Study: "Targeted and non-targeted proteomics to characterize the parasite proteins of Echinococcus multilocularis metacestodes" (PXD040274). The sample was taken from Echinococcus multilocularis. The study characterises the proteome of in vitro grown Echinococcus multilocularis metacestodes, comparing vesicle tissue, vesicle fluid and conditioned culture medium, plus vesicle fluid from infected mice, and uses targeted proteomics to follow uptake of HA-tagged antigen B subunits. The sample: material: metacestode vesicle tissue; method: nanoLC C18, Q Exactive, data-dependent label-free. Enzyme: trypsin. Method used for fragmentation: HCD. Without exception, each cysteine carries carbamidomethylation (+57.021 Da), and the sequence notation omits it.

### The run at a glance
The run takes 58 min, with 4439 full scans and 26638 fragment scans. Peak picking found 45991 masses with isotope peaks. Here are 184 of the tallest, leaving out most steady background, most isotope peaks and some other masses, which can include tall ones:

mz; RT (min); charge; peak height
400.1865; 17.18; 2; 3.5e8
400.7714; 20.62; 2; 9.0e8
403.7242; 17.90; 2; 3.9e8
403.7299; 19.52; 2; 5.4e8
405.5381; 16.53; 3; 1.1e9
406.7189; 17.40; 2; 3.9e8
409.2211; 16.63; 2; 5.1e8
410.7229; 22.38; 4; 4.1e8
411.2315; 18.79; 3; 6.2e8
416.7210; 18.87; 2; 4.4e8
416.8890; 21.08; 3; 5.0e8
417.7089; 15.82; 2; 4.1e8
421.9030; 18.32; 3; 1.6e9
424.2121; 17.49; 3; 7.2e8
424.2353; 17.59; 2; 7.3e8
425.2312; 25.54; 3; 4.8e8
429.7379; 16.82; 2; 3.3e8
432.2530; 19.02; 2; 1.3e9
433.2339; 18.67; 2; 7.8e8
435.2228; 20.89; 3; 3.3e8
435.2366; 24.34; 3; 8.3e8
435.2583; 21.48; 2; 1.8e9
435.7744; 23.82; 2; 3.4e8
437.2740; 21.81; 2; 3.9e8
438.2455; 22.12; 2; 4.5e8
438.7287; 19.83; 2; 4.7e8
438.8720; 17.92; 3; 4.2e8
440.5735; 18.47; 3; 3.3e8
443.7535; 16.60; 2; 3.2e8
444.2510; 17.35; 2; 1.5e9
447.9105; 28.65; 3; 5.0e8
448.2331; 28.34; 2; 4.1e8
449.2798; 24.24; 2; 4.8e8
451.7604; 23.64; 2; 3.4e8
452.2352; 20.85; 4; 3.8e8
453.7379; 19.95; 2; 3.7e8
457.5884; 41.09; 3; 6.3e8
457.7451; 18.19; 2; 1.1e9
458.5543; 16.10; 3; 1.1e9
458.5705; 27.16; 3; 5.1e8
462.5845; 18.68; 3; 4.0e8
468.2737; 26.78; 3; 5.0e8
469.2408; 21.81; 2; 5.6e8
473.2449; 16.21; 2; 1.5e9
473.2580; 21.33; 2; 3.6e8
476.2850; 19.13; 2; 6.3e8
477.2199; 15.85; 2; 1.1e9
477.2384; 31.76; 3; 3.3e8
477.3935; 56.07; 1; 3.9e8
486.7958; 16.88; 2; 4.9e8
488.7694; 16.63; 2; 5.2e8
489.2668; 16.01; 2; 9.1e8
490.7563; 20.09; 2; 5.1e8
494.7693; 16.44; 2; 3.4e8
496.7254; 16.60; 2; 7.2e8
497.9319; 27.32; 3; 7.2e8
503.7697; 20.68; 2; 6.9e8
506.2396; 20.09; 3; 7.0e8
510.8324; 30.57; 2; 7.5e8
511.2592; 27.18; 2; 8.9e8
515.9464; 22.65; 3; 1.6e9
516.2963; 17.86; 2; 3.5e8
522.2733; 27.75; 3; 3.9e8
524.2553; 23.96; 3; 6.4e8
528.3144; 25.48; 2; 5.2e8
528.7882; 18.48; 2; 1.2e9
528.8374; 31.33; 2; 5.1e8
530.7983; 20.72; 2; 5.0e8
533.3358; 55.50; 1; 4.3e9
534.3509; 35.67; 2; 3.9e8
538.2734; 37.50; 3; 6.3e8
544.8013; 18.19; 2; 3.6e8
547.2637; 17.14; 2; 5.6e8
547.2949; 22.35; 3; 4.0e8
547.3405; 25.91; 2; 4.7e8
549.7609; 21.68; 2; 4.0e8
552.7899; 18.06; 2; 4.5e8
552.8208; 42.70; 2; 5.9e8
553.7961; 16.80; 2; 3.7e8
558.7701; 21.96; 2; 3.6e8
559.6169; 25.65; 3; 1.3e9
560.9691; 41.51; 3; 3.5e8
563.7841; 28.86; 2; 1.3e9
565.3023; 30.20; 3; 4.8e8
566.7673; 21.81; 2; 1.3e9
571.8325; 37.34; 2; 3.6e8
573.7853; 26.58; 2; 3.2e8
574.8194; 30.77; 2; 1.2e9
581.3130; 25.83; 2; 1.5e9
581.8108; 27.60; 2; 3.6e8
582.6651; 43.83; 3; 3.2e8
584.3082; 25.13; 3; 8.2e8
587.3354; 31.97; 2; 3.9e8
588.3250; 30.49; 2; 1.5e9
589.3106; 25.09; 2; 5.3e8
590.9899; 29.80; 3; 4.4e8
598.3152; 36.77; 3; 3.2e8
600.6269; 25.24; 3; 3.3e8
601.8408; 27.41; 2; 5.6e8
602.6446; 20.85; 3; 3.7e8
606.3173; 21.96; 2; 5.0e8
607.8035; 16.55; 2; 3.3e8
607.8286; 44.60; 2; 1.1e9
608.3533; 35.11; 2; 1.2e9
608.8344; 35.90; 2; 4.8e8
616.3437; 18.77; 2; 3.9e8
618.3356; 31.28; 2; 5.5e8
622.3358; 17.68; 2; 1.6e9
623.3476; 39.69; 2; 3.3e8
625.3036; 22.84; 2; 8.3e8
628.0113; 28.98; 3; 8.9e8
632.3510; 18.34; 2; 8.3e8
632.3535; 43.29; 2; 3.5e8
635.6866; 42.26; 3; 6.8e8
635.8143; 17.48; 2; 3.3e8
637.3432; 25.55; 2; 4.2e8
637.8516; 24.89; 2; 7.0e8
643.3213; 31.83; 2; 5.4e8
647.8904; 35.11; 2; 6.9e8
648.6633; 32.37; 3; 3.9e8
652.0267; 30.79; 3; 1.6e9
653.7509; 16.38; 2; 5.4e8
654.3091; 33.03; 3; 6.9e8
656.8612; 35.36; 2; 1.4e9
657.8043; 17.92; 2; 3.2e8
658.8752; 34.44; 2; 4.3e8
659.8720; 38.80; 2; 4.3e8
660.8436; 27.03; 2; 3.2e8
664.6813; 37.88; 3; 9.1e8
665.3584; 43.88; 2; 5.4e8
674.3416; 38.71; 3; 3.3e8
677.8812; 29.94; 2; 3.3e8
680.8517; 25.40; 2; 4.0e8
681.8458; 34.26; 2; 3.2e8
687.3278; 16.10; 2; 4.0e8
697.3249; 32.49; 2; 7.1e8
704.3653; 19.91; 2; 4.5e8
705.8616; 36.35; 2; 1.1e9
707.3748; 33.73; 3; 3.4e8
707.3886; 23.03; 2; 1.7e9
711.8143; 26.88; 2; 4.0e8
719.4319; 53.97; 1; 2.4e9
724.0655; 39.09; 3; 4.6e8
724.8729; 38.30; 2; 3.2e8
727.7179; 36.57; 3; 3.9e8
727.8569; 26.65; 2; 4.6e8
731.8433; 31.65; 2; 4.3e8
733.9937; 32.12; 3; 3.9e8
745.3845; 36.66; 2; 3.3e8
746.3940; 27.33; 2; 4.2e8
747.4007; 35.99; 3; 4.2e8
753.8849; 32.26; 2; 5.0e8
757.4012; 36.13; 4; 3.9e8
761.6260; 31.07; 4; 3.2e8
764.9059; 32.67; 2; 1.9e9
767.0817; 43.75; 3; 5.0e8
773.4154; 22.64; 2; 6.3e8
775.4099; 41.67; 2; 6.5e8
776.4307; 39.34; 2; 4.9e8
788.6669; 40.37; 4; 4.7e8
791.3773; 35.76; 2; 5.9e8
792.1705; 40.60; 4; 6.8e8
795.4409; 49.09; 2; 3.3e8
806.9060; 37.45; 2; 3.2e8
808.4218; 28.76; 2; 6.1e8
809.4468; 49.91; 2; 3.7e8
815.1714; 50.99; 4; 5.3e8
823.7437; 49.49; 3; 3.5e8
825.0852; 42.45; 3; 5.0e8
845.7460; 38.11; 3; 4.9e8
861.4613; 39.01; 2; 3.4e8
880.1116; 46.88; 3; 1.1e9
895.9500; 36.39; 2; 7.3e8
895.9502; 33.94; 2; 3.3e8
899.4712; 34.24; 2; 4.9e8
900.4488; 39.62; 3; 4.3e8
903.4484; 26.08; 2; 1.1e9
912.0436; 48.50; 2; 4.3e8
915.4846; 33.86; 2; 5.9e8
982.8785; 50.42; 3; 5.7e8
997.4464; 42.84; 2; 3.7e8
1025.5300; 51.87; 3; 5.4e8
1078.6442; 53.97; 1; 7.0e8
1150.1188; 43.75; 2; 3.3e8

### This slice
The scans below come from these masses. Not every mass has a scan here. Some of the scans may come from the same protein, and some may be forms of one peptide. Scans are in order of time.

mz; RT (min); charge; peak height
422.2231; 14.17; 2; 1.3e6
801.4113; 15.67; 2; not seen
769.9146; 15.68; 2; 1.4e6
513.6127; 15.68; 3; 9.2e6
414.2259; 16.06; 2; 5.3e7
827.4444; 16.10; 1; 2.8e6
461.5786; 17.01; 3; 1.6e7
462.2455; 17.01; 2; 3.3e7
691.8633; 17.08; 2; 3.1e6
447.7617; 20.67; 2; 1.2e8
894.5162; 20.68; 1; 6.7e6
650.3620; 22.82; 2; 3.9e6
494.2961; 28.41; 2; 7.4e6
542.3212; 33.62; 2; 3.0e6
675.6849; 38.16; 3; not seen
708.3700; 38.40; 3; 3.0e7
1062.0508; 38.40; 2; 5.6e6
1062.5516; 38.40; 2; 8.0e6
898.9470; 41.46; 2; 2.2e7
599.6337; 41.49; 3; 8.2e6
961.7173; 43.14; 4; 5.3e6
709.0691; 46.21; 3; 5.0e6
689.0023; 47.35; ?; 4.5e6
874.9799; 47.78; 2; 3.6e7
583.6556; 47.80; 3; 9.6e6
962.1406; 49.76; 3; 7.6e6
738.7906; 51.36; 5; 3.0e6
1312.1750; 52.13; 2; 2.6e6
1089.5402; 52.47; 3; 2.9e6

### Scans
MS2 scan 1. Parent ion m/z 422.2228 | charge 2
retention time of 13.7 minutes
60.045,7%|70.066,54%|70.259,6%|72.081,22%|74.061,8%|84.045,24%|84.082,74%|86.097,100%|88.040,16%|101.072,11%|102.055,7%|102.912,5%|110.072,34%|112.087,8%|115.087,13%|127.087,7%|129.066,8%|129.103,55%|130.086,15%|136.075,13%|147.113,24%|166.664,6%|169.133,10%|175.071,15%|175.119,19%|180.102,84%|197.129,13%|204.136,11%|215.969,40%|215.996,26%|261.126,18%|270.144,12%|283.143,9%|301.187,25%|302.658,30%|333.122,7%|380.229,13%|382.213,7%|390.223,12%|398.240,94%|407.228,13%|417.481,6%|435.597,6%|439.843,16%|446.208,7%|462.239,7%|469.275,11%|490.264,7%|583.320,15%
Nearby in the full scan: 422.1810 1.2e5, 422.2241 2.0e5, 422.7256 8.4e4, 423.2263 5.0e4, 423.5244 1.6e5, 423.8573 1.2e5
Marked peaks: y1 at 147.113 | y2 at 204.136 | y3 at 301.187 | y4 at 398.240 | y5 at 469.275 | y6 at 583.320 | b2 at 261.126 | b4 at 446.208 | y1-H2O at 129.103 | y1-NH3 at 130.086 | y4-H2O at 380.229 | b2-CH4SO at 197.129 | parent-CH4SO(2+) at 390.223 | internal NAP at 283.143 | internal M(ox)NA at 333.122 | imm(P) at 70.066 | imm(K-NH3) at 84.082 | imm(L/I) at 86.097
Sequence: LM(ox)NAPPGK
Reliability: near certain, 99%
Protein: Mitochondrial substrate solute carrier (A0A068Y893)

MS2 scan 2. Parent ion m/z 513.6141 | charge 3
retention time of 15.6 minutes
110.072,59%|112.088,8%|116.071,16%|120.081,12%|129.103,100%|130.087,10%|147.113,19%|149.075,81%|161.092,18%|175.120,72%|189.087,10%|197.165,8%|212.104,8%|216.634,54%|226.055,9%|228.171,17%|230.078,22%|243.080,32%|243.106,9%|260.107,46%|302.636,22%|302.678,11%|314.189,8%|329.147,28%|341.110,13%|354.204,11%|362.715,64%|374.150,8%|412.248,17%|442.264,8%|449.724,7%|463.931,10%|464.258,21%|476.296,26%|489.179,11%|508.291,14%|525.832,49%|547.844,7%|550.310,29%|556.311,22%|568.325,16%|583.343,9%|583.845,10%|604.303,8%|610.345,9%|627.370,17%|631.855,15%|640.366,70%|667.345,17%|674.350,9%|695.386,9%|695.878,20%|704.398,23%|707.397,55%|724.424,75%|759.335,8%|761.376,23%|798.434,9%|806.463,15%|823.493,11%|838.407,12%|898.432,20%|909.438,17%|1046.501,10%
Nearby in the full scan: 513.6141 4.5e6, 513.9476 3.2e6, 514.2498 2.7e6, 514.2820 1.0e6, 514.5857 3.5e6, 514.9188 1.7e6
Marked peaks: y1 at 175.120 | y5 at 627.370 | y5(2+) at 314.189 | y6 at 724.424 | y6(2+) at 362.715 | y7 at 823.493 | y7(2+) at 412.248 | y8(2+) at 476.296 | y9(2+) at 525.832 | y10(2+) at 583.343 | y11(2+) at 640.366 | y12(2+) at 704.398 | b2 at 260.107 | b3 at 374.150 | b4 at 489.179 | y5-NH3 at 610.345 | y6-NH3 at 707.397 | y6-NH3(2+) at 354.204 | y7-NH3 at 806.463 | y11-NH3(2+) at 631.855 | y12-H2O(2+) at 695.386 | y12-NH3(2+) at 695.878 | b2-NH3 at 243.080 | b12-NH3(2+) at 674.350 | internal VK at 228.171 | internal ND at 230.078 | internal NDV at 329.147 | internal PPAQR at 550.310 | imm(R-NH3) at 112.088 | y10(2+) iso1 at 583.845
Sequence: MQNDVKVPPAQRR
Reliability: near certain, 99%
Protein: Mitochondrial substrate solute carrier (A0A068Y893)

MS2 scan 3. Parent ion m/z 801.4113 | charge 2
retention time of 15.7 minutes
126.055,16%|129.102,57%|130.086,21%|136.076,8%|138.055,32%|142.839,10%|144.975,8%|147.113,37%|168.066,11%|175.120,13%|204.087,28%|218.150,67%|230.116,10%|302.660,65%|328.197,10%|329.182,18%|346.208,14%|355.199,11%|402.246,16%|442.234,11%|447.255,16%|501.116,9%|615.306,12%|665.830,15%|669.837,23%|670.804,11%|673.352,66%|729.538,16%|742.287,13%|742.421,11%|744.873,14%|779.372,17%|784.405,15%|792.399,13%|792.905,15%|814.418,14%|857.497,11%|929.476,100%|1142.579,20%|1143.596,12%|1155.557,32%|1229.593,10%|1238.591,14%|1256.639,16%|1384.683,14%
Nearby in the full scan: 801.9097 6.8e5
Marked peaks: y1 at 147.113 | y2 at 218.150 | y3 at 346.208 | y4 at 447.255 | y6 at 673.352 | y10 at 1142.579 | y11 at 1229.593 | y11(2+) at 615.306 | y12(2+) at 665.830 | y14(2+) at 744.873 | b9 at 929.476 | b11 at 1155.557 | b13 at 1384.683 | y1-H2O at 129.102 | y1-NH3 at 130.086 | y3-H2O at 328.197 | y3-NH3 at 329.182 | b4-H2O at 355.199 | b5-H2O at 442.234 | b12-H2O at 1238.591 | parent-H2O(2+) at 792.399 | parent-NH3(2+) at 792.905
Sequence: LGTTSPTRDPETQAK
Reliability: near certain, 99%
Protein: Arfaptin 2 (EmuJ_000192300, A0A087W0A0)

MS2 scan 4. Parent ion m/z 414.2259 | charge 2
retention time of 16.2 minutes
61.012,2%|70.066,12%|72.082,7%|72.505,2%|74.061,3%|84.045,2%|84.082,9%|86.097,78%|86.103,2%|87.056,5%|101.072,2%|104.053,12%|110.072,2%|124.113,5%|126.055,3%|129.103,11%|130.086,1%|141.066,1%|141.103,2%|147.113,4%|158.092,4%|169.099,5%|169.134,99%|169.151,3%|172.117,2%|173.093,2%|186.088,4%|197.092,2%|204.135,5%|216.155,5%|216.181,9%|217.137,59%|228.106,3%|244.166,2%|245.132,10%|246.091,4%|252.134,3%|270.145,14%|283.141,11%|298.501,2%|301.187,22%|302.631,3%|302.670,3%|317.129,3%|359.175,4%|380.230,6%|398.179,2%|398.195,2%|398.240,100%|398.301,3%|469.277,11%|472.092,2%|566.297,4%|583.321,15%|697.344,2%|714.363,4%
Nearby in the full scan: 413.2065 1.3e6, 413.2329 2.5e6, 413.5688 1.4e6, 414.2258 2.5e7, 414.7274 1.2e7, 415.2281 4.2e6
Against scan 1, the neutral mass is about 15.99 Da lighter. Recurring here: that scan's y1, y2, y3, y4, y5 and y6. Shifted by that mass: that scan's b2 to 245.132.
Marked peaks: y1 at 147.113 | y2 at 204.135 | y3 at 301.187 | y4 at 398.240 | y5 at 469.277 | y6 at 583.321 | y7 at 714.363 | b2 at 245.132 | b3 at 359.175 | y1-H2O at 129.103 | y1-NH3 at 130.086 | y4-H2O at 380.230 | y6-NH3 at 566.297 | a2 at 217.137 | internal AP-CO at 141.103 | internal NA-CO at 158.092 | internal AP at 169.099 | internal NA at 186.088 | internal MN at 246.091 | internal PPG at 252.134 | internal NAP at 283.141 | internal MNA at 317.129 | imm(P) at 70.066 | imm(K-NH3) at 84.082 | imm(L/I) at 86.097 | imm(N) at 87.056 | imm(M) at 104.053
Sequence: LMNAPPGK
Reliability: near certain, 99%
Protein: Mitochondrial substrate solute carrier (A0A068Y893)

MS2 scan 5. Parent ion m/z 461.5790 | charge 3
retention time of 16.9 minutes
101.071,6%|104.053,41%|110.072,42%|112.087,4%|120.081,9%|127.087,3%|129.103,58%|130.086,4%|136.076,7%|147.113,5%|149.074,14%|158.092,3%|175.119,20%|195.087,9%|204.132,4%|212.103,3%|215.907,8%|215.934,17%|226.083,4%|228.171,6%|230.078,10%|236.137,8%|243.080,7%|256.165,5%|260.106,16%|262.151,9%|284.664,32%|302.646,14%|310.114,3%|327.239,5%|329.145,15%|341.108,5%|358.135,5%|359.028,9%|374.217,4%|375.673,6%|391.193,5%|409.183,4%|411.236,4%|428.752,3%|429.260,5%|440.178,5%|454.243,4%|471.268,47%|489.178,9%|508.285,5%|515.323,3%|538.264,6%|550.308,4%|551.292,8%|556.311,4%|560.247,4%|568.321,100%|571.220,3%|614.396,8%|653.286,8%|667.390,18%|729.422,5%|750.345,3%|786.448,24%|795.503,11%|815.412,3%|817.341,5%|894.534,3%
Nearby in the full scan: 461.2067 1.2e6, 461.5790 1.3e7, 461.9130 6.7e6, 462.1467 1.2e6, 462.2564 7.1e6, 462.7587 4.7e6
Compared with scan 2, the neutral mass is about 156.11 Da lighter. The peaks in common include scan 2's b2, b4 and y1. Shifted by that mass, divided by the ion's charge: that scan's y5 to 471.268 (y4 here), y5(2+) to 236.137 (y4(2+) here), y6 to 568.321 (y5 here), y6(2+) to 284.664 (y5(2+) here), y7 to 667.390 (y6 here).
Marked peaks: y1 at 175.119 | y3 at 374.217 | y4 at 471.268 | y4(2+) at 236.137 | y5 at 568.321 | y5(2+) at 284.664 | y6 at 667.390 | b2 at 260.106 | b4 at 489.178 | b7 at 815.412 | y1-NH3 at 158.092 | y4-NH3 at 454.243 | y5-NH3 at 551.292 | b2-NH3 at 243.080 | b5-NH3 at 571.220 | internal VK at 228.171 | internal ND at 230.078 | internal VKV at 327.239 | internal NDV at 329.145 | internal QND at 358.135 | imm(Q) at 101.071 | imm(M) at 104.053 | imm(R-NH3) at 112.087
Sequence: MQNDVKVPPAQR
Reliability: near certain, 99%
Protein: Mitochondrial substrate solute carrier (A0A068Y893)
Probably mixed in: HGDVLLNR/2 at m/z 462.26, with b2 at 195.087 | b3 at 310.114 | b4 at 409.183 | y5 at 614.396 | y6 at 729.422 | y7 at 786.448

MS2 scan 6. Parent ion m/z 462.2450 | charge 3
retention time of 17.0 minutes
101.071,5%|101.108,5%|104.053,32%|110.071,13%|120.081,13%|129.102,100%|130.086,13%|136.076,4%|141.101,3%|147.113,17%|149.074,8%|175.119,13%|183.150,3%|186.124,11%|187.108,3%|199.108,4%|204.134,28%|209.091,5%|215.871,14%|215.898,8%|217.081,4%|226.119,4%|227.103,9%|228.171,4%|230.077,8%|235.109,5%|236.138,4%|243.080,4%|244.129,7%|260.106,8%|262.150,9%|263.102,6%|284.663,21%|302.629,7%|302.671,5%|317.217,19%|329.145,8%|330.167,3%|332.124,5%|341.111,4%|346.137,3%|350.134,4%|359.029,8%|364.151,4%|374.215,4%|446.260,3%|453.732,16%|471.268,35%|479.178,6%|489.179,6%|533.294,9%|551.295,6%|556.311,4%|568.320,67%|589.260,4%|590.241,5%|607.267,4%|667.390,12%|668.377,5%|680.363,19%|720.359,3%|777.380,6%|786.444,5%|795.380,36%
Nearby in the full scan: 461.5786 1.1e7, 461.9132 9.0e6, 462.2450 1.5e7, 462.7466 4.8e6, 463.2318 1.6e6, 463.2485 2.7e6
Marked peaks: y1 at 175.119 | y3 at 374.215 | y4 at 471.268 | y4(2+) at 236.138 | y5 at 568.320 | y5(2+) at 284.663 | y6 at 667.390 | b2 at 260.106 | b4 at 489.179 | y5-NH3 at 551.295 | b2-NH3 at 243.080 | internal NDV at 329.145 | imm(Q) at 101.071 | imm(K) at 101.108 | imm(M) at 104.053
Sequence: MQNDVKVPPAQR as its M+2 isotope
Reliability: very likely, 90%
Protein: Mitochondrial substrate solute carrier (A0A068Y893)

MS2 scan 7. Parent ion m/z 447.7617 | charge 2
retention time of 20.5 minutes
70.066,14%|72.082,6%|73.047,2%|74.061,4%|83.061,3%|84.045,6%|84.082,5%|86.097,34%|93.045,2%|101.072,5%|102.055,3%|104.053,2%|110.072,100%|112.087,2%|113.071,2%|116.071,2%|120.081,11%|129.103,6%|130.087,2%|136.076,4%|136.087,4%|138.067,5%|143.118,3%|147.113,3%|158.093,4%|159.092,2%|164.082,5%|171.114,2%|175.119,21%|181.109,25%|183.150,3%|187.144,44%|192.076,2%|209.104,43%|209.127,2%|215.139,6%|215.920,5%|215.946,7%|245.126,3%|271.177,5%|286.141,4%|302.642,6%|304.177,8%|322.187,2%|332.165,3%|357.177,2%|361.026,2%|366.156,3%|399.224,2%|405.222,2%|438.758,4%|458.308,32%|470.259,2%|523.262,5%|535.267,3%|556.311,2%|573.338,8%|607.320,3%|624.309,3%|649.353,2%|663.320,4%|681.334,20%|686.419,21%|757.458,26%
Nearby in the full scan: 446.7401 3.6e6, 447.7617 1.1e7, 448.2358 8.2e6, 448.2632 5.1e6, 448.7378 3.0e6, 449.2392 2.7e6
Marked peaks: y1 at 175.119 | y4 at 458.308 | y5 at 573.338 | y6 at 686.419 | y7 at 757.458 | b2 at 209.104 | b3 at 322.187 | b6 at 607.320 | y1-NH3 at 158.093 | y2-NH3 at 271.177 | y5-NH3 at 556.311 | b3-H2O at 304.177 | a2 at 181.109 | parent-H2O(2+) at 438.758 | internal GL-CO at 143.118 | internal GL at 171.114 | internal IDG at 286.141 | internal AIDG at 357.177 | internal IDGL at 399.224 | imm(L/I) at 86.097 | imm(H) at 110.072 | imm(R-NH3) at 112.087
Sequence: HAIDGLIR
Reliability: near certain, 99%
Protein: Mitochondrial substrate solute carrier (A0A068Y893)

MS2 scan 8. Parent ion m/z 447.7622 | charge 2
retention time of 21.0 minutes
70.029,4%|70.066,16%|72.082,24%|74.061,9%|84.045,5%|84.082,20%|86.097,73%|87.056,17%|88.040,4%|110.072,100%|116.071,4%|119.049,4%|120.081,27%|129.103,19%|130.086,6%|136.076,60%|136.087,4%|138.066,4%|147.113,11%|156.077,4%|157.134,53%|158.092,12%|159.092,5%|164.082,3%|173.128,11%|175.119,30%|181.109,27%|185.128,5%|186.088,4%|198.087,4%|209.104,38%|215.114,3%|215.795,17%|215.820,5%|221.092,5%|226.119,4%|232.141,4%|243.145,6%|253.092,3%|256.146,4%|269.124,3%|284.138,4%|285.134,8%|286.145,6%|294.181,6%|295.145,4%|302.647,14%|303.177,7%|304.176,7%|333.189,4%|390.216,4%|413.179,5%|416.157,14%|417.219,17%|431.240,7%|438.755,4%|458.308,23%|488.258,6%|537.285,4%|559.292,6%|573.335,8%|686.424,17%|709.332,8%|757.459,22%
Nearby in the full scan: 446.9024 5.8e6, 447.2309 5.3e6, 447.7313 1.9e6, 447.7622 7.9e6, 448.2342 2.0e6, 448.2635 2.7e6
Same precursor as scan 7 and at about the same time. Recurring here: that scan's b2, y1, y4, y5, y6 and y7.
Marked peaks: y1 at 175.119 | y4 at 458.308 | y5 at 573.335 | y6 at 686.424 | y7 at 757.459 | b2 at 209.104 | y1-NH3 at 158.092 | b3-H2O at 304.176 | a2 at 181.109 | parent-H2O(2+) at 438.755 | internal AI-CO at 157.134 | internal AI at 185.128 | imm(L/I) at 86.097 | imm(D) at 88.040 | imm(H) at 110.072
Sequence: HAIDGLIR
Reliability: near certain, 99%
Protein: Mitochondrial substrate solute carrier (A0A068Y893)

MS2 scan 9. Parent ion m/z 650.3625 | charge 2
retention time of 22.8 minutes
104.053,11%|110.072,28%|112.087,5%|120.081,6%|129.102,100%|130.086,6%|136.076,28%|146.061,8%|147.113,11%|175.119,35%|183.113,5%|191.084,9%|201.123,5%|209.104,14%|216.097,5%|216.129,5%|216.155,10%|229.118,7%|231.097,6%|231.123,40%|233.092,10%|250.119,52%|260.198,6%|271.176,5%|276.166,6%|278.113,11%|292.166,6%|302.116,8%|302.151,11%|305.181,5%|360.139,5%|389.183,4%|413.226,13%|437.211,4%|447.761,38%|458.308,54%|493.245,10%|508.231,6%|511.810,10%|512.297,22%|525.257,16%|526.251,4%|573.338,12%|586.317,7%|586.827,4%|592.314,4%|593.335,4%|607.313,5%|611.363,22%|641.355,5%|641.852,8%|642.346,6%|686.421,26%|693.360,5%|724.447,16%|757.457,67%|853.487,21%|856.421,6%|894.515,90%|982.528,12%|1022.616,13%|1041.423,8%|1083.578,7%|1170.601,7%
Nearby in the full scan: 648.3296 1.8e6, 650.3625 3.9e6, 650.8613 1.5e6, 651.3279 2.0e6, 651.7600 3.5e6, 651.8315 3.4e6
Against scan 8, the neutral mass is about 405.20 Da heavier. The peaks in common include scan 8's y1, y4, y5, y6 and y7.
Marked peaks: y1 at 175.119 | y4 at 458.308 | y5 at 573.338 | y6 at 686.421 | y7 at 757.457 | y8 at 894.515 | y8(2+) at 447.761 | y9 at 1022.616 | y9(2+) at 511.810 | y10(2+) at 593.335 | b2 at 278.113 | y2-NH3 at 271.176 | b3-NH3 at 389.183 | b4-H2O at 525.257 | a2 at 250.119 | parent-H2O(2+) at 641.355 | parent-NH3(2+) at 641.852 | internal ID-CO at 201.123 | internal HA at 209.104 | internal ID at 229.118 | internal YK at 292.166 | imm(H) at 110.072 | imm(R-NH3) at 112.087 | imm(Y) at 136.076
Sequence: NYKHAIDGLIR
Reliability: near certain, 99%
Protein: Mitochondrial substrate solute carrier (A0A068Y893)
Probably mixed in: MSTEELVVHTR/2 at m/z 651.33, with y2 at 276.166 | y3 at 413.226 | y4 at 512.297 | y5 at 611.363 | y6 at 724.447 | y7 at 853.487 | y8 at 982.528 | y9 at 1083.578

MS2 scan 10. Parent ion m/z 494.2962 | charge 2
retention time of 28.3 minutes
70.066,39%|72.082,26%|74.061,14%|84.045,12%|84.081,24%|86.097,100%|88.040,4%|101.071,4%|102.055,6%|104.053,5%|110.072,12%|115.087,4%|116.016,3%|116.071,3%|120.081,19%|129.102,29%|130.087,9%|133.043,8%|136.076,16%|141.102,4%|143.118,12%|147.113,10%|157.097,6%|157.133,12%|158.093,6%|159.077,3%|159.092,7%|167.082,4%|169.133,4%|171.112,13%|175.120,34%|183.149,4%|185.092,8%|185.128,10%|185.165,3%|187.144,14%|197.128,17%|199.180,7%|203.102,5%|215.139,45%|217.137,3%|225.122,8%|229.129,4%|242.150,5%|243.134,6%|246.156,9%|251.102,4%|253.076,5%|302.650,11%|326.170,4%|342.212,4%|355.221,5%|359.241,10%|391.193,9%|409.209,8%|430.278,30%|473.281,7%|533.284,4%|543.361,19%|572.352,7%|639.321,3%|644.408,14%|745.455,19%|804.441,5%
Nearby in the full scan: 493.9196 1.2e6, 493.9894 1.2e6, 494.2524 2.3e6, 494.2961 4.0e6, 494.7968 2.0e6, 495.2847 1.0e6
Marked peaks: y1 at 175.120 | y2 at 246.156 | y3 at 359.241 | y4 at 430.278 | y5 at 543.361 | y6 at 644.408 | y7 at 745.455 | b2 at 243.134 | y1-NH3 at 158.093 | y2-NH3 at 229.129 | y3-NH3 at 342.212 | b2-H2O at 225.122 | b3-H2O at 326.170 | a1 at 102.055 | a2 at 215.139 | internal LA-CO at 157.133 | internal TT-H2O at 185.092 | internal LA at 185.128 | internal TT at 203.102 | imm(T) at 74.061 | imm(E-H2O) at 84.045 | imm(L/I) at 86.097
Sequence: ELTTLALAR
Reliability: near certain, 99%
Protein: Actin-related protein 2/3 complex subunit 3 (EmuJ_000456000, A0A068XY23)

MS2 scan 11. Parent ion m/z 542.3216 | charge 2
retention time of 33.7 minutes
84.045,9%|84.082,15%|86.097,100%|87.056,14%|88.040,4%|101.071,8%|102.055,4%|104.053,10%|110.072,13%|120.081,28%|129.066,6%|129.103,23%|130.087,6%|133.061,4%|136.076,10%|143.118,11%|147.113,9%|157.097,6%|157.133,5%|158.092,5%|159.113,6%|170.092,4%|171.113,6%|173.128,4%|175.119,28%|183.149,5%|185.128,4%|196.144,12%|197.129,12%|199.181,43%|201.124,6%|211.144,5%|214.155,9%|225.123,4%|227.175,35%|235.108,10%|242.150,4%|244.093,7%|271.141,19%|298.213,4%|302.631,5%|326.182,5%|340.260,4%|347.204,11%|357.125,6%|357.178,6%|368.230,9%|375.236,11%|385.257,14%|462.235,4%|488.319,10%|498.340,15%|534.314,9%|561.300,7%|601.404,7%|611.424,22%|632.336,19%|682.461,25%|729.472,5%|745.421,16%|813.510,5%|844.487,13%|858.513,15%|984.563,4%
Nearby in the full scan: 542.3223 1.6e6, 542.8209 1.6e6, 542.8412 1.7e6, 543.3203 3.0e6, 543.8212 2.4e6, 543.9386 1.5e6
Marked peaks: y1 at 175.119 | y3 at 385.257 | y4 at 498.340 | y5 at 611.424 | y6 at 682.461 | y7 at 813.510 | y9 at 984.563 | b2 at 157.097 | b3 at 271.141 | y1-NH3 at 158.092 | y3-NH3 at 368.230 | a2 at 129.103 | internal AIL at 298.213 | imm(L/I) at 86.097 | imm(N) at 87.056 | imm(M) at 104.053
Sequence: VGNMAILPLR
Reliability: near certain, 99%
Protein: Actin-related protein 2/3 complex subunit 3 (EmuJ_000456000, A0A068XY23)
Probably mixed in: LIILAVDATR/2 at m/z 542.84, with b2 at 227.175 | b3 at 340.260 | y3 at 347.204 | y5 at 561.300 | y6 at 632.336 | y7 at 745.421

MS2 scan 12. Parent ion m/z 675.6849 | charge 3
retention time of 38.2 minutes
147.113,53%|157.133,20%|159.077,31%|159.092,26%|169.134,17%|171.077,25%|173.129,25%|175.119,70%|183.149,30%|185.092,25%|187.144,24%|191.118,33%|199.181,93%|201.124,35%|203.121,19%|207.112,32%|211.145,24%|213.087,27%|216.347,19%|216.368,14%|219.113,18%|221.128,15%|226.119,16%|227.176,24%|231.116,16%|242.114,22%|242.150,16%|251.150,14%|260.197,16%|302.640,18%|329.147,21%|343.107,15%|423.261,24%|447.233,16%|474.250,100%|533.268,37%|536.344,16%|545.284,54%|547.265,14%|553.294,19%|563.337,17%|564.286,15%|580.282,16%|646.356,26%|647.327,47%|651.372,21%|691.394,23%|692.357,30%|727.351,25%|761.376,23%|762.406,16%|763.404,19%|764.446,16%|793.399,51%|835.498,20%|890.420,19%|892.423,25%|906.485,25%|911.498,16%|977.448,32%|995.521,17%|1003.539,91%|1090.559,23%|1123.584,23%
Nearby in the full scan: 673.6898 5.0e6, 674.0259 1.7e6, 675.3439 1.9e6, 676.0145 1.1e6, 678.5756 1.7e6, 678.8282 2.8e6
Marked peaks: y1 at 175.119 | y5 at 580.282 | y6 at 727.351 | y7 at 890.420 | y8 at 977.448 | b2 at 251.150 | b5 at 563.337 | b6 at 691.394
Sequence: HLQALQAATLSYFANGYR as its M+1 isotope
Reliability: very likely, 90%
Protein: Arfaptin 2 (EmuJ_000192300, A0A087W0A0)

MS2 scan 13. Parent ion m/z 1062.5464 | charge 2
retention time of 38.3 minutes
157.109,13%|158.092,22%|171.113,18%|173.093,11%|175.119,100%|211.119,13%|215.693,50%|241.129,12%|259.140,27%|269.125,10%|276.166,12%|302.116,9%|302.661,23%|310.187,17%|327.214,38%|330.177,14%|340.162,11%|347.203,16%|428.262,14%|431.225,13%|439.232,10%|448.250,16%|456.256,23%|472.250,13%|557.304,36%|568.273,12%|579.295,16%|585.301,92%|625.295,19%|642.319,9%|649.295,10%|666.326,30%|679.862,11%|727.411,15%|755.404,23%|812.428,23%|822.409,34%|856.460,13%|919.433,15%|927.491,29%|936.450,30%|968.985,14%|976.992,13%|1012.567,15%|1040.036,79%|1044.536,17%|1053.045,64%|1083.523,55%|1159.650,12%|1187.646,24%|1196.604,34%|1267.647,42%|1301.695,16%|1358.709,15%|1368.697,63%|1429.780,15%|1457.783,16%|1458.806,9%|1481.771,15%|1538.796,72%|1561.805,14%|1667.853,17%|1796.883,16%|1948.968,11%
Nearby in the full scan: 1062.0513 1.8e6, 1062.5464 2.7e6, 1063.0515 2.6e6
Marked peaks: y1 at 175.119 | y2 at 276.166 | y3 at 347.203 | y4 at 448.250 | y5 at 579.295 | y6 at 666.326 | y8 at 822.409 | y9 at 936.450 | y10 at 1083.523 | y11 at 1196.604 | y12 at 1267.647 | y13 at 1368.697 | y14 at 1481.771 | y15 at 1538.796 | y16 at 1667.853 | y17 at 1796.883 | y18(2+) at 976.992 | b2 at 171.113 | b3 at 327.214 | b4 at 456.256 | b5 at 585.301 | b6 at 642.319 | b7 at 755.404 | b8 at 856.460 | b9 at 927.491 | b11 at 1187.646 | b12 at 1301.695 | b13 at 1358.709 | b13(2+) at 679.862 | b14 at 1457.783 | b19 at 1948.968 | y1-H2O at 157.109 | y1-NH3 at 158.092 | y2-NH3 at 259.140 | y3-NH3 at 330.177 | y4-NH3 at 431.225 | y6-NH3 at 649.295 | y9-NH3 at 919.433 | b3-NH3 at 310.187 | b4-NH3 at 439.232 | b5-NH3 at 568.273 | b6-NH3 at 625.295 | a4 at 428.262 | a5 at 557.304 | a7 at 727.411 | a11 at 1159.650 | a14 at 1429.780 | parent-H2O(2+) at 1053.045 | internal TA at 173.093
Sequence: VAREEGITALFNGVSMTATR as its M+1 isotope
Reliability: near certain, 99%
Protein: Mitochondrial substrate solute carrier (A0A068Y893)

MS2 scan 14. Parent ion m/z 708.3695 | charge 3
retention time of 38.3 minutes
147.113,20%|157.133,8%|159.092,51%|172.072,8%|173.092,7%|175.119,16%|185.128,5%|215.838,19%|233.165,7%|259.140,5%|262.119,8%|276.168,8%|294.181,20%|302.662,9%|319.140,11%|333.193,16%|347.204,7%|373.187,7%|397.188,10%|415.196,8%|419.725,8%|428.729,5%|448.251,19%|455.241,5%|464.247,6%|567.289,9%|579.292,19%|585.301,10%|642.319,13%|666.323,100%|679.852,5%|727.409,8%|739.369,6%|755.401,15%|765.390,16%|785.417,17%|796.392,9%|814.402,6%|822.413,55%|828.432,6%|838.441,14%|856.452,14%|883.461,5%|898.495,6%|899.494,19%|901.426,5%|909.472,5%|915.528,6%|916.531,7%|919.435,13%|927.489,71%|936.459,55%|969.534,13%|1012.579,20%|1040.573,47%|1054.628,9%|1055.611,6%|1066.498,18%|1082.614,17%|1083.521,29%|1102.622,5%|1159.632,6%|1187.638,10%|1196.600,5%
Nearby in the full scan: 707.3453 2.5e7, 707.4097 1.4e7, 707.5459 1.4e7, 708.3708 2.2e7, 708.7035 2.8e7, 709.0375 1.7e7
Marked peaks: y1 at 175.119 | y2 at 276.168 | y3 at 347.204 | y4 at 448.251 | y5 at 579.292 | y6 at 666.323 | y7 at 765.390 | y8 at 822.413 | y9 at 936.459 | y10 at 1083.521 | y11 at 1196.600 | b5 at 585.301 | b6 at 642.319 | b7 at 755.401 | b8 at 856.452 | b8(2+) at 428.729 | b9 at 927.489 | b9(2+) at 464.247 | b10 at 1040.573 | b11 at 1187.638 | b13(2+) at 679.852 | y2-NH3 at 259.140 | y9-NH3 at 919.435 | y10-NH3 at 1066.498 | b5-H2O at 567.289 | b8-H2O(2+) at 419.725 | b9-H2O at 909.472 | b9-H2O(2+) at 455.241 | a7 at 727.409 | a9 at 899.494 | a10 at 1012.579 | internal AL-CO at 157.133 | internal NG at 172.072 | internal TA at 173.092 | internal AL at 185.128 | internal FN at 262.119 | internal FNG at 319.140 | internal REE at 415.196
Sequence: VAREEGITALFNGVSMTATR
Reliability: near certain, 99%
Protein: Mitochondrial substrate solute carrier (A0A068Y893)

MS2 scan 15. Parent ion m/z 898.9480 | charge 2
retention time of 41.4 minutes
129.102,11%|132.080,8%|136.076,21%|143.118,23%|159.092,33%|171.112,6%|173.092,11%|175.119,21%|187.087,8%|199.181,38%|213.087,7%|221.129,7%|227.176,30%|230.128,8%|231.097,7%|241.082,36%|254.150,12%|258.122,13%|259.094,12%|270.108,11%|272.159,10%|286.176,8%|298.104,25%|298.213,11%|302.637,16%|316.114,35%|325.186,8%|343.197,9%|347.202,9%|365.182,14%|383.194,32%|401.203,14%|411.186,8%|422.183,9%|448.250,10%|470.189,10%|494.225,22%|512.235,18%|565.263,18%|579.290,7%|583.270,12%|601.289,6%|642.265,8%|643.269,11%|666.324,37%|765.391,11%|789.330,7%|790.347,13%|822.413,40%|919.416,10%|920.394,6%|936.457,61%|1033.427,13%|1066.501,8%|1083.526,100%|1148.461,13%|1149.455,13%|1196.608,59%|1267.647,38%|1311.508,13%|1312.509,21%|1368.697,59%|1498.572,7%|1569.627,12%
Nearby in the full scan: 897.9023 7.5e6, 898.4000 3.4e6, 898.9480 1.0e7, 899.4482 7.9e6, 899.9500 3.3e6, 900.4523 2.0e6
Against scan 14, the neutral mass is about 326.21 Da lighter. The peaks in common include that scan's y4, y5, y6, y7, y8, y9, y10 and y11. Shifted by that mass: that scan's b5 to 259.094 (b2 here), b6 to 316.114 (b3 here), b9 to 601.289 (b6 here).
Marked peaks: y1 at 175.119 | y3 at 347.202 | y4 at 448.250 | y5 at 579.290 | y6 at 666.324 | y7 at 765.391 | y8 at 822.413 | y9 at 936.457 | y10 at 1083.526 | y11 at 1196.608 | y12 at 1267.647 | y13 at 1368.697 | b2 at 259.094 | b3 at 316.114 | b6 at 601.289 | y10-NH3 at 1066.501 | b2-H2O at 241.082 | b3-H2O at 298.104 | b4-H2O at 411.186 | b5-H2O at 512.235 | b6-H2O at 583.270 | a2 at 231.097 | internal GI-CO at 143.118 | internal GI at 171.112 | internal TA at 173.092 | internal GIT-H2O at 254.150 | internal GIT at 272.159 | internal ITA at 286.176 | internal GITA at 343.197 | internal EGIT at 401.203
Sequence: EEGITALFNGVSMTATR
Reliability: near certain, 99%
Protein: Mitochondrial substrate solute carrier (A0A068Y893)
Probably mixed in: LIAWYDNEFGYSCR/2 at m/z 897.40, with b2 at 227.176 | b3 at 298.213 | y3 at 422.183 | y5 at 642.265 | y6 at 789.330

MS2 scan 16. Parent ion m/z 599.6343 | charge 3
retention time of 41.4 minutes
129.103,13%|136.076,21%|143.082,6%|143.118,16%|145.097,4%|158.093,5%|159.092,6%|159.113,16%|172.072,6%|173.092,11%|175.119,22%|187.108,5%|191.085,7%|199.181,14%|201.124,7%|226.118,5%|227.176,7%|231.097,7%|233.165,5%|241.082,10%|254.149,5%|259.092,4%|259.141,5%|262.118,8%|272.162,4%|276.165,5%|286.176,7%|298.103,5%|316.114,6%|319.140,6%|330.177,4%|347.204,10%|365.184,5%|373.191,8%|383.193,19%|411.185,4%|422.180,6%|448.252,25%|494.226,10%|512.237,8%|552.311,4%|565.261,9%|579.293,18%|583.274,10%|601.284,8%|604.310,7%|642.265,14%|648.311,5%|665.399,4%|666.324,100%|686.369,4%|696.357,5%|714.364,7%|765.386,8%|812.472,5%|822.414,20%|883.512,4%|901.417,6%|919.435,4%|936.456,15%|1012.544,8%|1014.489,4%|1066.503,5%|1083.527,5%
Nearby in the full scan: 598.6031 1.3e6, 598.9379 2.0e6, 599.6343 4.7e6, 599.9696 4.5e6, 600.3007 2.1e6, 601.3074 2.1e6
The same neutral mass as scan 15, in a different charge state and at about the same time. The peaks in common include that scan's y3, y4, y5, y6, y7, y8, y9 and y10.
Marked peaks: y1 at 175.119 | y2 at 276.165 | y3 at 347.204 | y4 at 448.252 | y5 at 579.293 | y6 at 666.324 | y7 at 765.386 | y8 at 822.414 | y9 at 936.456 | y10 at 1083.527 | b2 at 259.092 | b3 at 316.114 | b6 at 601.284 | b7 at 714.364 | y1-NH3 at 158.093 | y2-NH3 at 259.141 | y3-NH3 at 330.177 | y6-H2O at 648.311 | y9-NH3 at 919.435 | y10-NH3 at 1066.503 | b2-H2O at 241.082 | b3-H2O at 298.103 | b4-H2O at 411.185 | b5-H2O at 512.237 | b6-H2O at 583.274 | b7-H2O at 696.357 | b10-H2O at 1014.489 | a2 at 231.097 | a7 at 686.369 | internal TA-CO at 145.097 | internal VS-CO at 159.113 | internal NG at 172.072 | internal TA at 173.092 | internal VS at 187.108 | internal GIT-H2O at 254.149 | internal FN at 262.118 | internal GIT at 272.162 | internal ITA at 286.176 | internal FNG at 319.140
Sequence: EEGITALFNGVSMTATR
Reliability: near certain, 99%
Protein: Mitochondrial substrate solute carrier (A0A068Y893)

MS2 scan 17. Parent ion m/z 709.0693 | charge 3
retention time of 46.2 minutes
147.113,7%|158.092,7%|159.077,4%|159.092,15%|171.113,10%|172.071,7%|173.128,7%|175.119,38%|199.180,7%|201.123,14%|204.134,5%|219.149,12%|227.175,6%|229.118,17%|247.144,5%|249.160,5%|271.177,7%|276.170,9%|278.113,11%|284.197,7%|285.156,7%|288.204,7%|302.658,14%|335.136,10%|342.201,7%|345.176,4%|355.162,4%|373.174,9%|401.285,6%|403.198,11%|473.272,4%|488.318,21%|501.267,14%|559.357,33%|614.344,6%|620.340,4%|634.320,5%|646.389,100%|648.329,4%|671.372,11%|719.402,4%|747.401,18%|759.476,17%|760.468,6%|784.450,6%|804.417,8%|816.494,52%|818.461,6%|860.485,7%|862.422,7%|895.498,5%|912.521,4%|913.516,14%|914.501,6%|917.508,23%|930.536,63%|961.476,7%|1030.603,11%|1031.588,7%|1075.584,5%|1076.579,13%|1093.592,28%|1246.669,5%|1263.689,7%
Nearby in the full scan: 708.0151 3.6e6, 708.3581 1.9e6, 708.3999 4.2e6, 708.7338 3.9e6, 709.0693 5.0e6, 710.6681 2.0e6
Marked peaks: y1 at 175.119 | y2 at 288.204 | y3 at 401.285 | y4 at 488.318 | y5 at 559.357 | y6 at 646.389 | y7 at 759.476 | y8 at 816.494 | y9 at 930.536 | y10 at 1093.592 | y12 at 1263.689 | b2 at 247.144 | b6 at 634.320 | b7 at 747.401 | b8 at 860.485 | b9 at 917.508 | b10 at 1030.603 | y1-NH3 at 158.092 | y2-NH3 at 271.177 | y9-H2O at 912.521 | y9-NH3 at 913.516 | y10-H2O at 1075.584 | y10-NH3 at 1076.579 | y12-NH3 at 1246.669 | a2 at 219.149 | internal SA at 159.077 | internal GI at 171.113 | internal NG at 172.071 | internal LS-CO at 173.128 | internal IL-CO at 199.180 | internal LS at 201.123 | internal IL at 227.175 | internal FK at 276.170 | internal YN at 278.113 | internal GIL at 284.197 | internal NGL at 285.156 | internal YNG at 335.136 | internal SDGI at 373.174
Sequence: VFKSDGILGLYNGLSASLLR as its M+2 isotope
Reliability: near certain, 99%
Protein: Mitochondrial substrate solute carrier (A0A068Y893)

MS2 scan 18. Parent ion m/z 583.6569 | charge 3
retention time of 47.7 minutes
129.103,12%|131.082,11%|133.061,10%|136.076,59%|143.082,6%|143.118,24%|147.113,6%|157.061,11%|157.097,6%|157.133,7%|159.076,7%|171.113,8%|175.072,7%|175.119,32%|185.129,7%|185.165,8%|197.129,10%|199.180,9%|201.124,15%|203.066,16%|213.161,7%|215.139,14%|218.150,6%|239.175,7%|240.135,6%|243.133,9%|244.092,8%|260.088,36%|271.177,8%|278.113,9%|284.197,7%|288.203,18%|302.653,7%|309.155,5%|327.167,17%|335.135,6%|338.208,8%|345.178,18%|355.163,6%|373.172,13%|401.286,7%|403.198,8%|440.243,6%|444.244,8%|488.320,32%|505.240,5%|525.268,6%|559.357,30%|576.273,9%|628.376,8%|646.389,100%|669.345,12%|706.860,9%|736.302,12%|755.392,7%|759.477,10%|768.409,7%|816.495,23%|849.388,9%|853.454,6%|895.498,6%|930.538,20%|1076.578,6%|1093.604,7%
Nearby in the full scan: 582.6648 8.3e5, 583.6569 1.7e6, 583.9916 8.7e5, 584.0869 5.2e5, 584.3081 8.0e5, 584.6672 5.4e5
Marked peaks: y1 at 175.119 | y2 at 288.203 | y3 at 401.286 | y4 at 488.320 | y5 at 559.357 | y6 at 646.389 | y7 at 759.477 | y8 at 816.495 | y9 at 930.538 | y10 at 1093.604 | b2 at 203.066 | b3 at 260.088 | b4 at 373.172 | y2-NH3 at 271.177 | y6-H2O at 628.376 | y10-NH3 at 1076.578 | b4-H2O at 355.163 | b6-H2O at 525.268 | a2 at 175.072 | a4 at 345.178 | internal SA-CO at 131.082 | internal GI-CO at 143.118 | internal SA at 159.076 | internal GI at 171.113 | internal LS at 201.124 | internal YN at 278.113 | internal GIL at 284.197 | internal YNG at 335.135 | imm(Y) at 136.076
Sequence: SDGILGLYNGLSASLLR
Reliability: near certain, 99%
Protein: Mitochondrial substrate solute carrier (A0A068Y893)

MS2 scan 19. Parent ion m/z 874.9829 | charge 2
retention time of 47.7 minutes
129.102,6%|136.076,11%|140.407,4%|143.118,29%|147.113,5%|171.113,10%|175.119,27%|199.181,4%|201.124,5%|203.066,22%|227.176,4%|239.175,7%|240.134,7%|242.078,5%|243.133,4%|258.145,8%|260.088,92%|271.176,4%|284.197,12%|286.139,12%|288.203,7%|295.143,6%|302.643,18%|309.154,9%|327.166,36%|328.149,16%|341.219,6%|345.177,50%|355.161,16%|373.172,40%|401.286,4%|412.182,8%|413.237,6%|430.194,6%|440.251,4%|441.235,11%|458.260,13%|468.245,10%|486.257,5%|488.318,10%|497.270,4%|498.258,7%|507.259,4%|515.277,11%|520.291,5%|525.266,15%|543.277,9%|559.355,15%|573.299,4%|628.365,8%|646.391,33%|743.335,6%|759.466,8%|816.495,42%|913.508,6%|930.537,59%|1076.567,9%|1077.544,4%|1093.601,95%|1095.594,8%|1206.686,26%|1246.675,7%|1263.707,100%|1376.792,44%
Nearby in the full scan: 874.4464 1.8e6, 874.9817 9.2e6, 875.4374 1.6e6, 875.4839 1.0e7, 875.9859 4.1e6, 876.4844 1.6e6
Same neutral mass as scan 18, in a different charge state and at about the same time. The peaks in common include that scan's y3, y4, y5, y6, y7, y8, y9 and y10.
Marked peaks: y1 at 175.119 | y2 at 288.203 | y3 at 401.286 | y4 at 488.318 | y5 at 559.355 | y6 at 646.391 | y7 at 759.466 | y8 at 816.495 | y9 at 930.537 | y10 at 1093.601 | y11 at 1206.686 | y12 at 1263.707 | y13 at 1376.792 | b2 at 203.066 | b3 at 260.088 | b4 at 373.172 | b5 at 486.257 | b6 at 543.277 | y2-NH3 at 271.176 | y9-NH3 at 913.508 | y10-NH3 at 1076.567 | y12-NH3 at 1246.675 | b3-H2O at 242.078 | b4-H2O at 355.161 | b5-H2O at 468.245 | b6-H2O at 525.266 | a4 at 345.177 | a5 at 458.260 | internal GI-CO at 143.118 | internal GI at 171.113 | internal IL-CO at 199.181 | internal LS at 201.124 | internal IL at 227.176 | internal GLS-H2O at 240.134 | internal GLS at 258.145 | internal GIL at 284.197 | internal DGI at 286.139 | internal GILG at 341.219 | imm(Y) at 136.076
Sequence: SDGILGLYNGLSASLLR
Reliability: near certain, 99%
Protein: Mitochondrial substrate solute carrier (A0A068Y893)

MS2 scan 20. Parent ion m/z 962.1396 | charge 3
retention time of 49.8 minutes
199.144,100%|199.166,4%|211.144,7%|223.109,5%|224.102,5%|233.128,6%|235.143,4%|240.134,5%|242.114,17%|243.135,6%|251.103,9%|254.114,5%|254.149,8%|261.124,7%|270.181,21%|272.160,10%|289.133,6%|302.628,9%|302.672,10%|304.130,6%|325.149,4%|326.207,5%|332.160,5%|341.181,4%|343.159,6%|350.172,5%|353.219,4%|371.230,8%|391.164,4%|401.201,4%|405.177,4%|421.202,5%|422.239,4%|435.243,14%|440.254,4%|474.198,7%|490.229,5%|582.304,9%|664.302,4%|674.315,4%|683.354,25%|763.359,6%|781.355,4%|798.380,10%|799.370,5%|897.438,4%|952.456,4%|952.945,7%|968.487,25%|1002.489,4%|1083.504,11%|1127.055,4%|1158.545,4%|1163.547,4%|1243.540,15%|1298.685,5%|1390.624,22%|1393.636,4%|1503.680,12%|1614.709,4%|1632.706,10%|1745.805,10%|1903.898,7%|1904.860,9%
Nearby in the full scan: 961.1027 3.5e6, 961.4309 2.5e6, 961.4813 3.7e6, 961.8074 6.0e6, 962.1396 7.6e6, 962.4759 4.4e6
Marked peaks: y3 at 435.243 | y4 at 582.304 | y5 at 683.354 | y6 at 798.380 | y8 at 968.487 | y9 at 1083.504 | y10 at 1243.540 | y11 at 1390.624 | y12 at 1503.680 | y14 at 1745.805 | y16 at 1903.898 | y16(2+) at 952.456 | b2 at 199.144 | b3 at 270.181 | b4 at 371.230 | y6-NH3 at 781.355 | y13-H2O at 1614.709 | b4-H2O at 353.219 | b5-H2O at 440.254 | internal SY-CO at 223.109 | internal LE at 243.135 | internal SY at 251.103 | internal VAT-H2O at 254.149 | internal VAT at 272.160 | internal CK at 289.133 | internal SYV-H2O at 332.160 | internal SYV at 350.172 | internal SALE at 401.201
Sequence: VVATSTASYVSALELFCDGLDTFCKK as its M+2 isotope
Reliability: near certain, 99%
Protein: Arfaptin 2 (EmuJ_000192300, A0A087W0A0)

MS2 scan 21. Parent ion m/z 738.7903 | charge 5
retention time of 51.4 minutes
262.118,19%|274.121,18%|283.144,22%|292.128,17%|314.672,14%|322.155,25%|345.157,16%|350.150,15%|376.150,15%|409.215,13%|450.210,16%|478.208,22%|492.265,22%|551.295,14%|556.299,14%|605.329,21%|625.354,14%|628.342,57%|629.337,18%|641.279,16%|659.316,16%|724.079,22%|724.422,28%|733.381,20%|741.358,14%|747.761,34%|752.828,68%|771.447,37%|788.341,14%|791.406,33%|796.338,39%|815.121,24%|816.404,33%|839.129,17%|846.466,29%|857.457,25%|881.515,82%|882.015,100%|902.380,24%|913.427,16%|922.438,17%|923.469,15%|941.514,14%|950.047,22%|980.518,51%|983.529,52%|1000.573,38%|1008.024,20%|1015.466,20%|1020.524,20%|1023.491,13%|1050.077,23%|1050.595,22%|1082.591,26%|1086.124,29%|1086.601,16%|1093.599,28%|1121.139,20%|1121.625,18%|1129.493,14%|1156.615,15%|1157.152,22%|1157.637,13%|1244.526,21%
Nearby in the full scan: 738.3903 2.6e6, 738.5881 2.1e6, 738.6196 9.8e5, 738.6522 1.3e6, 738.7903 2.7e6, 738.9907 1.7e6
Marked peaks: y5 at 605.329 | y6 at 733.381 | y7 at 846.466 | y8 at 983.529 | y8(2+) at 492.265 | y9 at 1082.591 | y15(2+) at 881.515 | y16(2+) at 950.047 | y17(2+) at 1000.573 | y19(3+) at 724.079 | y20(2+) at 1121.139 | y20(3+) at 747.761 | y21(3+) at 771.447 | y22(3+) at 815.121 | b3 at 292.128 | b4 at 478.208 | b5 at 641.279 | b6 at 788.341 | b8 at 902.380 | b9 at 1015.466 | y16-NH3(2+) at 941.514 | b3-H2O at 274.121 | a4 at 450.210 | internal FGG at 262.118 | internal AMAA at 345.157 | y15(2+) iso1 at 882.015
Sequence: AGYWYFGGLASAMAAAVTHPLDLLKVHLQTQQTK as its M+3 isotope
Reliability: near certain, 99%
Protein: Mitochondrial substrate solute carrier (A0A068Y893)

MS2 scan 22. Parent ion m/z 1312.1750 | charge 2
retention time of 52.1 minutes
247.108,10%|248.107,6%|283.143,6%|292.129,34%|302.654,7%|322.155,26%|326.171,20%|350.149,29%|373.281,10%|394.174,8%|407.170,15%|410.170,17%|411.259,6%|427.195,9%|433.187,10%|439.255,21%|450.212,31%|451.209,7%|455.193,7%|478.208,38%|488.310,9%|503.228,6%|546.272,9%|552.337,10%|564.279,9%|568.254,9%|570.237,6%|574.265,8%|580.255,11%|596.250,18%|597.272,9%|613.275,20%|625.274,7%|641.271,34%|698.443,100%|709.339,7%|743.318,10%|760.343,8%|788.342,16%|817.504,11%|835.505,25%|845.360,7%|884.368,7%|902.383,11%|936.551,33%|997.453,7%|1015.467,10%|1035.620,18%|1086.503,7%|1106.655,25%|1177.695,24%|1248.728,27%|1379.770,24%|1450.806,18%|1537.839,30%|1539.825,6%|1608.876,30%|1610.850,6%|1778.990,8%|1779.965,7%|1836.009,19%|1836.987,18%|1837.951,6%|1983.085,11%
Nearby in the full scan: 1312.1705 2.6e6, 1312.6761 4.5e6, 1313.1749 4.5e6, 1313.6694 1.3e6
Marked peaks: y3 at 373.281 | y4 at 488.310 | y6 at 698.443 | y7 at 835.505 | y8 at 936.551 | y9 at 1035.620 | y10 at 1106.655 | y11 at 1177.695 | y12 at 1248.728 | y13 at 1379.770 | y14 at 1450.806 | y15 at 1537.839 | y16 at 1608.876 | y18 at 1778.990 | y19 at 1836.009 | y20 at 1983.085 | b3 at 292.129 | b4 at 478.208 | b5 at 641.271 | b6 at 788.342 | b7 at 845.360 | b8 at 902.383 | b9 at 1015.467 | b10 at 1086.503 | b8-H2O at 884.368 | b9-H2O at 997.453 | a4 at 450.212 | a5 at 613.275 | a6 at 760.343 | internal YW-CO at 322.155 | internal PLD at 326.171 | internal YW at 350.149 | internal GYW at 407.170 | internal PLDL at 439.255 | internal PLDLL at 552.337 | internal GYWY at 570.237
Sequence: AGYWYFGGLASAMAAAVTHPLDLLK
Reliability: near certain, 99%
Protein: Mitochondrial substrate solute carrier (A0A068Y893)

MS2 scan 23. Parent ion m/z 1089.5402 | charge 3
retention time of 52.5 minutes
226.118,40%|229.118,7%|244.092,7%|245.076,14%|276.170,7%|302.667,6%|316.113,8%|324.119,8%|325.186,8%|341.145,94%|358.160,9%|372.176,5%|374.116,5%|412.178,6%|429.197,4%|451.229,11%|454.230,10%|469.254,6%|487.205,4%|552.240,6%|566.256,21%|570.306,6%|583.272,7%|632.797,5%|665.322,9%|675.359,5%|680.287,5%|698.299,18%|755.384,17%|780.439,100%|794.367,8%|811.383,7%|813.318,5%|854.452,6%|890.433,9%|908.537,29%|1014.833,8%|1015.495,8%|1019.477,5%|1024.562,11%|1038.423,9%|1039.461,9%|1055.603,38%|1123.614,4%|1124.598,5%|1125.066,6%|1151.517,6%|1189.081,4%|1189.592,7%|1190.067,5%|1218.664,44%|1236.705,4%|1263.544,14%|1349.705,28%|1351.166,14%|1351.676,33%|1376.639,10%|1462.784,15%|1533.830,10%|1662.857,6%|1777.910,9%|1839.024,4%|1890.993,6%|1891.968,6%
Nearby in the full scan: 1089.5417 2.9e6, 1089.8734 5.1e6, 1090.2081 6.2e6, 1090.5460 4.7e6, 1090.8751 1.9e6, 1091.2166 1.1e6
Marked peaks: y3 at 469.254 | y4 at 570.306 | y6 at 780.439 | y7 at 908.537 | y8 at 1055.603 | y9 at 1218.664 | y10 at 1349.705 | y10(2+) at 675.359 | y11 at 1462.784 | y12 at 1533.830 | y13 at 1662.857 | y14 at 1777.910 | y15 at 1890.993 | y19(2+) at 1189.081 | y22(2+) at 1351.166 | b3 at 226.118 | b5 at 451.229 | b6 at 566.256 | b9 at 890.433 | b10 at 1019.477 | b12 at 1263.544 | b13 at 1376.639 | internal DI at 229.118 | internal QD at 244.092 | internal ED at 245.076 | internal FK at 276.170 | internal DEA at 316.113 | internal PNL at 325.186 | internal PQD at 341.145 | internal EDI at 358.160 | internal LEE at 372.176 | internal EED at 374.116 | internal IDEA at 429.197 | internal PNLE at 454.230 | internal LEED at 487.205 | internal PQDPN at 552.240 | internal PNLEE at 583.272 | internal PQDPNL at 665.322 | internal PNLEED at 698.299 | y19(2+) iso1 at 1189.592 | y22(2+) iso1 at 1351.676
Sequence: GPAPQDPNLEEDIIDEALMYFKPLTFFR
Reliability: near certain, 99%
Protein: Actin-related protein 2/3 complex subunit 3 (EmuJ_000456000, A0A068XY23)

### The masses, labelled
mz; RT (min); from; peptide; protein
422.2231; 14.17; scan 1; LM(ox)NAPPGK; Mitochondrial substrate solute carrier (A0A068Y893)
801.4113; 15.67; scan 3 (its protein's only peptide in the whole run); LGTTSPTRDPETQAK; Arfaptin 2 (A0A087W0A0) (rests on one peptide)
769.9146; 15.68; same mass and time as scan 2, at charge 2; MQNDVKVPPAQRR; Mitochondrial substrate solute carrier (A0A068Y893)
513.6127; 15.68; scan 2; MQNDVKVPPAQRR; Mitochondrial substrate solute carrier (A0A068Y893)
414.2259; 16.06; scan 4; LMNAPPGK; Mitochondrial substrate solute carrier (A0A068Y893)
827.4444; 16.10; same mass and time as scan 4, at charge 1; LMNAPPGK; Mitochondrial substrate solute carrier (A0A068Y893)
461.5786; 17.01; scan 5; MQNDVKVPPAQR; Mitochondrial substrate solute carrier (A0A068Y893)
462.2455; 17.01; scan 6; MQNDVKVPPAQR as its M+2 isotope; Mitochondrial substrate solute carrier (A0A068Y893)
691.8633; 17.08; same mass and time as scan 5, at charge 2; MQNDVKVPPAQR; Mitochondrial substrate solute carrier (A0A068Y893)
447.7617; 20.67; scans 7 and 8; HAIDGLIR; Mitochondrial substrate solute carrier (A0A068Y893)
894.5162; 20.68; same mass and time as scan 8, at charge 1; HAIDGLIR; Mitochondrial substrate solute carrier (A0A068Y893)
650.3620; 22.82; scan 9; NYKHAIDGLIR; Mitochondrial substrate solute carrier (A0A068Y893)
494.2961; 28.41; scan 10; ELTTLALAR; Actin-related protein 2/3 complex subunit 3 (A0A068XY23)
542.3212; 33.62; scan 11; VGNMAILPLR; Actin-related protein 2/3 complex subunit 3 (A0A068XY23)
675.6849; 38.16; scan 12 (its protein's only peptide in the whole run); HLQALQAATLSYFANGYR as its M+1 isotope; Arfaptin 2 (A0A087W0A0) (rests on one peptide)
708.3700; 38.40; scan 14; VAREEGITALFNGVSMTATR; Mitochondrial substrate solute carrier (A0A068Y893)
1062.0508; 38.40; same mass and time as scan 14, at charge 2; VAREEGITALFNGVSMTATR; Mitochondrial substrate solute carrier (A0A068Y893)
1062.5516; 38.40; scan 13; VAREEGITALFNGVSMTATR as its M+1 isotope; Mitochondrial substrate solute carrier (A0A068Y893)
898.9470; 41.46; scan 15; EEGITALFNGVSMTATR; Mitochondrial substrate solute carrier (A0A068Y893)
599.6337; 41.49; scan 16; EEGITALFNGVSMTATR; Mitochondrial substrate solute carrier (A0A068Y893)
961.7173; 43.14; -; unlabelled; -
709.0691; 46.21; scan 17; VFKSDGILGLYNGLSASLLR as its M+2 isotope; Mitochondrial substrate solute carrier (A0A068Y893)
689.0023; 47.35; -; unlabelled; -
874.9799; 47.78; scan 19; SDGILGLYNGLSASLLR; Mitochondrial substrate solute carrier (A0A068Y893)
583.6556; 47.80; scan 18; SDGILGLYNGLSASLLR; Mitochondrial substrate solute carrier (A0A068Y893)
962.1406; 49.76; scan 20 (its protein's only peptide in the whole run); VVATSTASYVSALELFCDGLDTFCKK as its M+2 isotope; Arfaptin 2 (A0A087W0A0) (rests on one peptide)
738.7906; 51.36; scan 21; AGYWYFGGLASAMAAAVTHPLDLLKVHLQTQQTK as its M+3 isotope; Mitochondrial substrate solute carrier (A0A068Y893)
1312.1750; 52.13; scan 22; AGYWYFGGLASAMAAAVTHPLDLLK; Mitochondrial substrate solute carrier (A0A068Y893)
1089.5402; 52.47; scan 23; GPAPQDPNLEEDIIDEALMYFKPLTFFR; Actin-related protein 2/3 complex subunit 3 (A0A068XY23)

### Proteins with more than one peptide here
- Scans 1, 2, 4, 5, 6, 7, 8, 9, 13, 14, 15, 16, 17, 18, 19, 21 and 22: 11 peptides of Mitochondrial substrate solute carrier (A0A068Y893). These scans cover residues 9-42, 53-72, 125-168 and 225-232 of its 291 residues.
- Scans 3, 12 and 20: 3 peptides of Arfaptin 2 (EmuJ_000192300, A0A087W0A0). These scans cover residues 71-85, 147-172 and 287-304 of its 363 residues.
- Scans 10, 11 and 23: 3 peptides of Actin-related protein 2/3 complex subunit 3 (EmuJ_000456000, A0A068XY23). These scans cover residues 15-24, 29-56 and 94-102 of its 180 residues.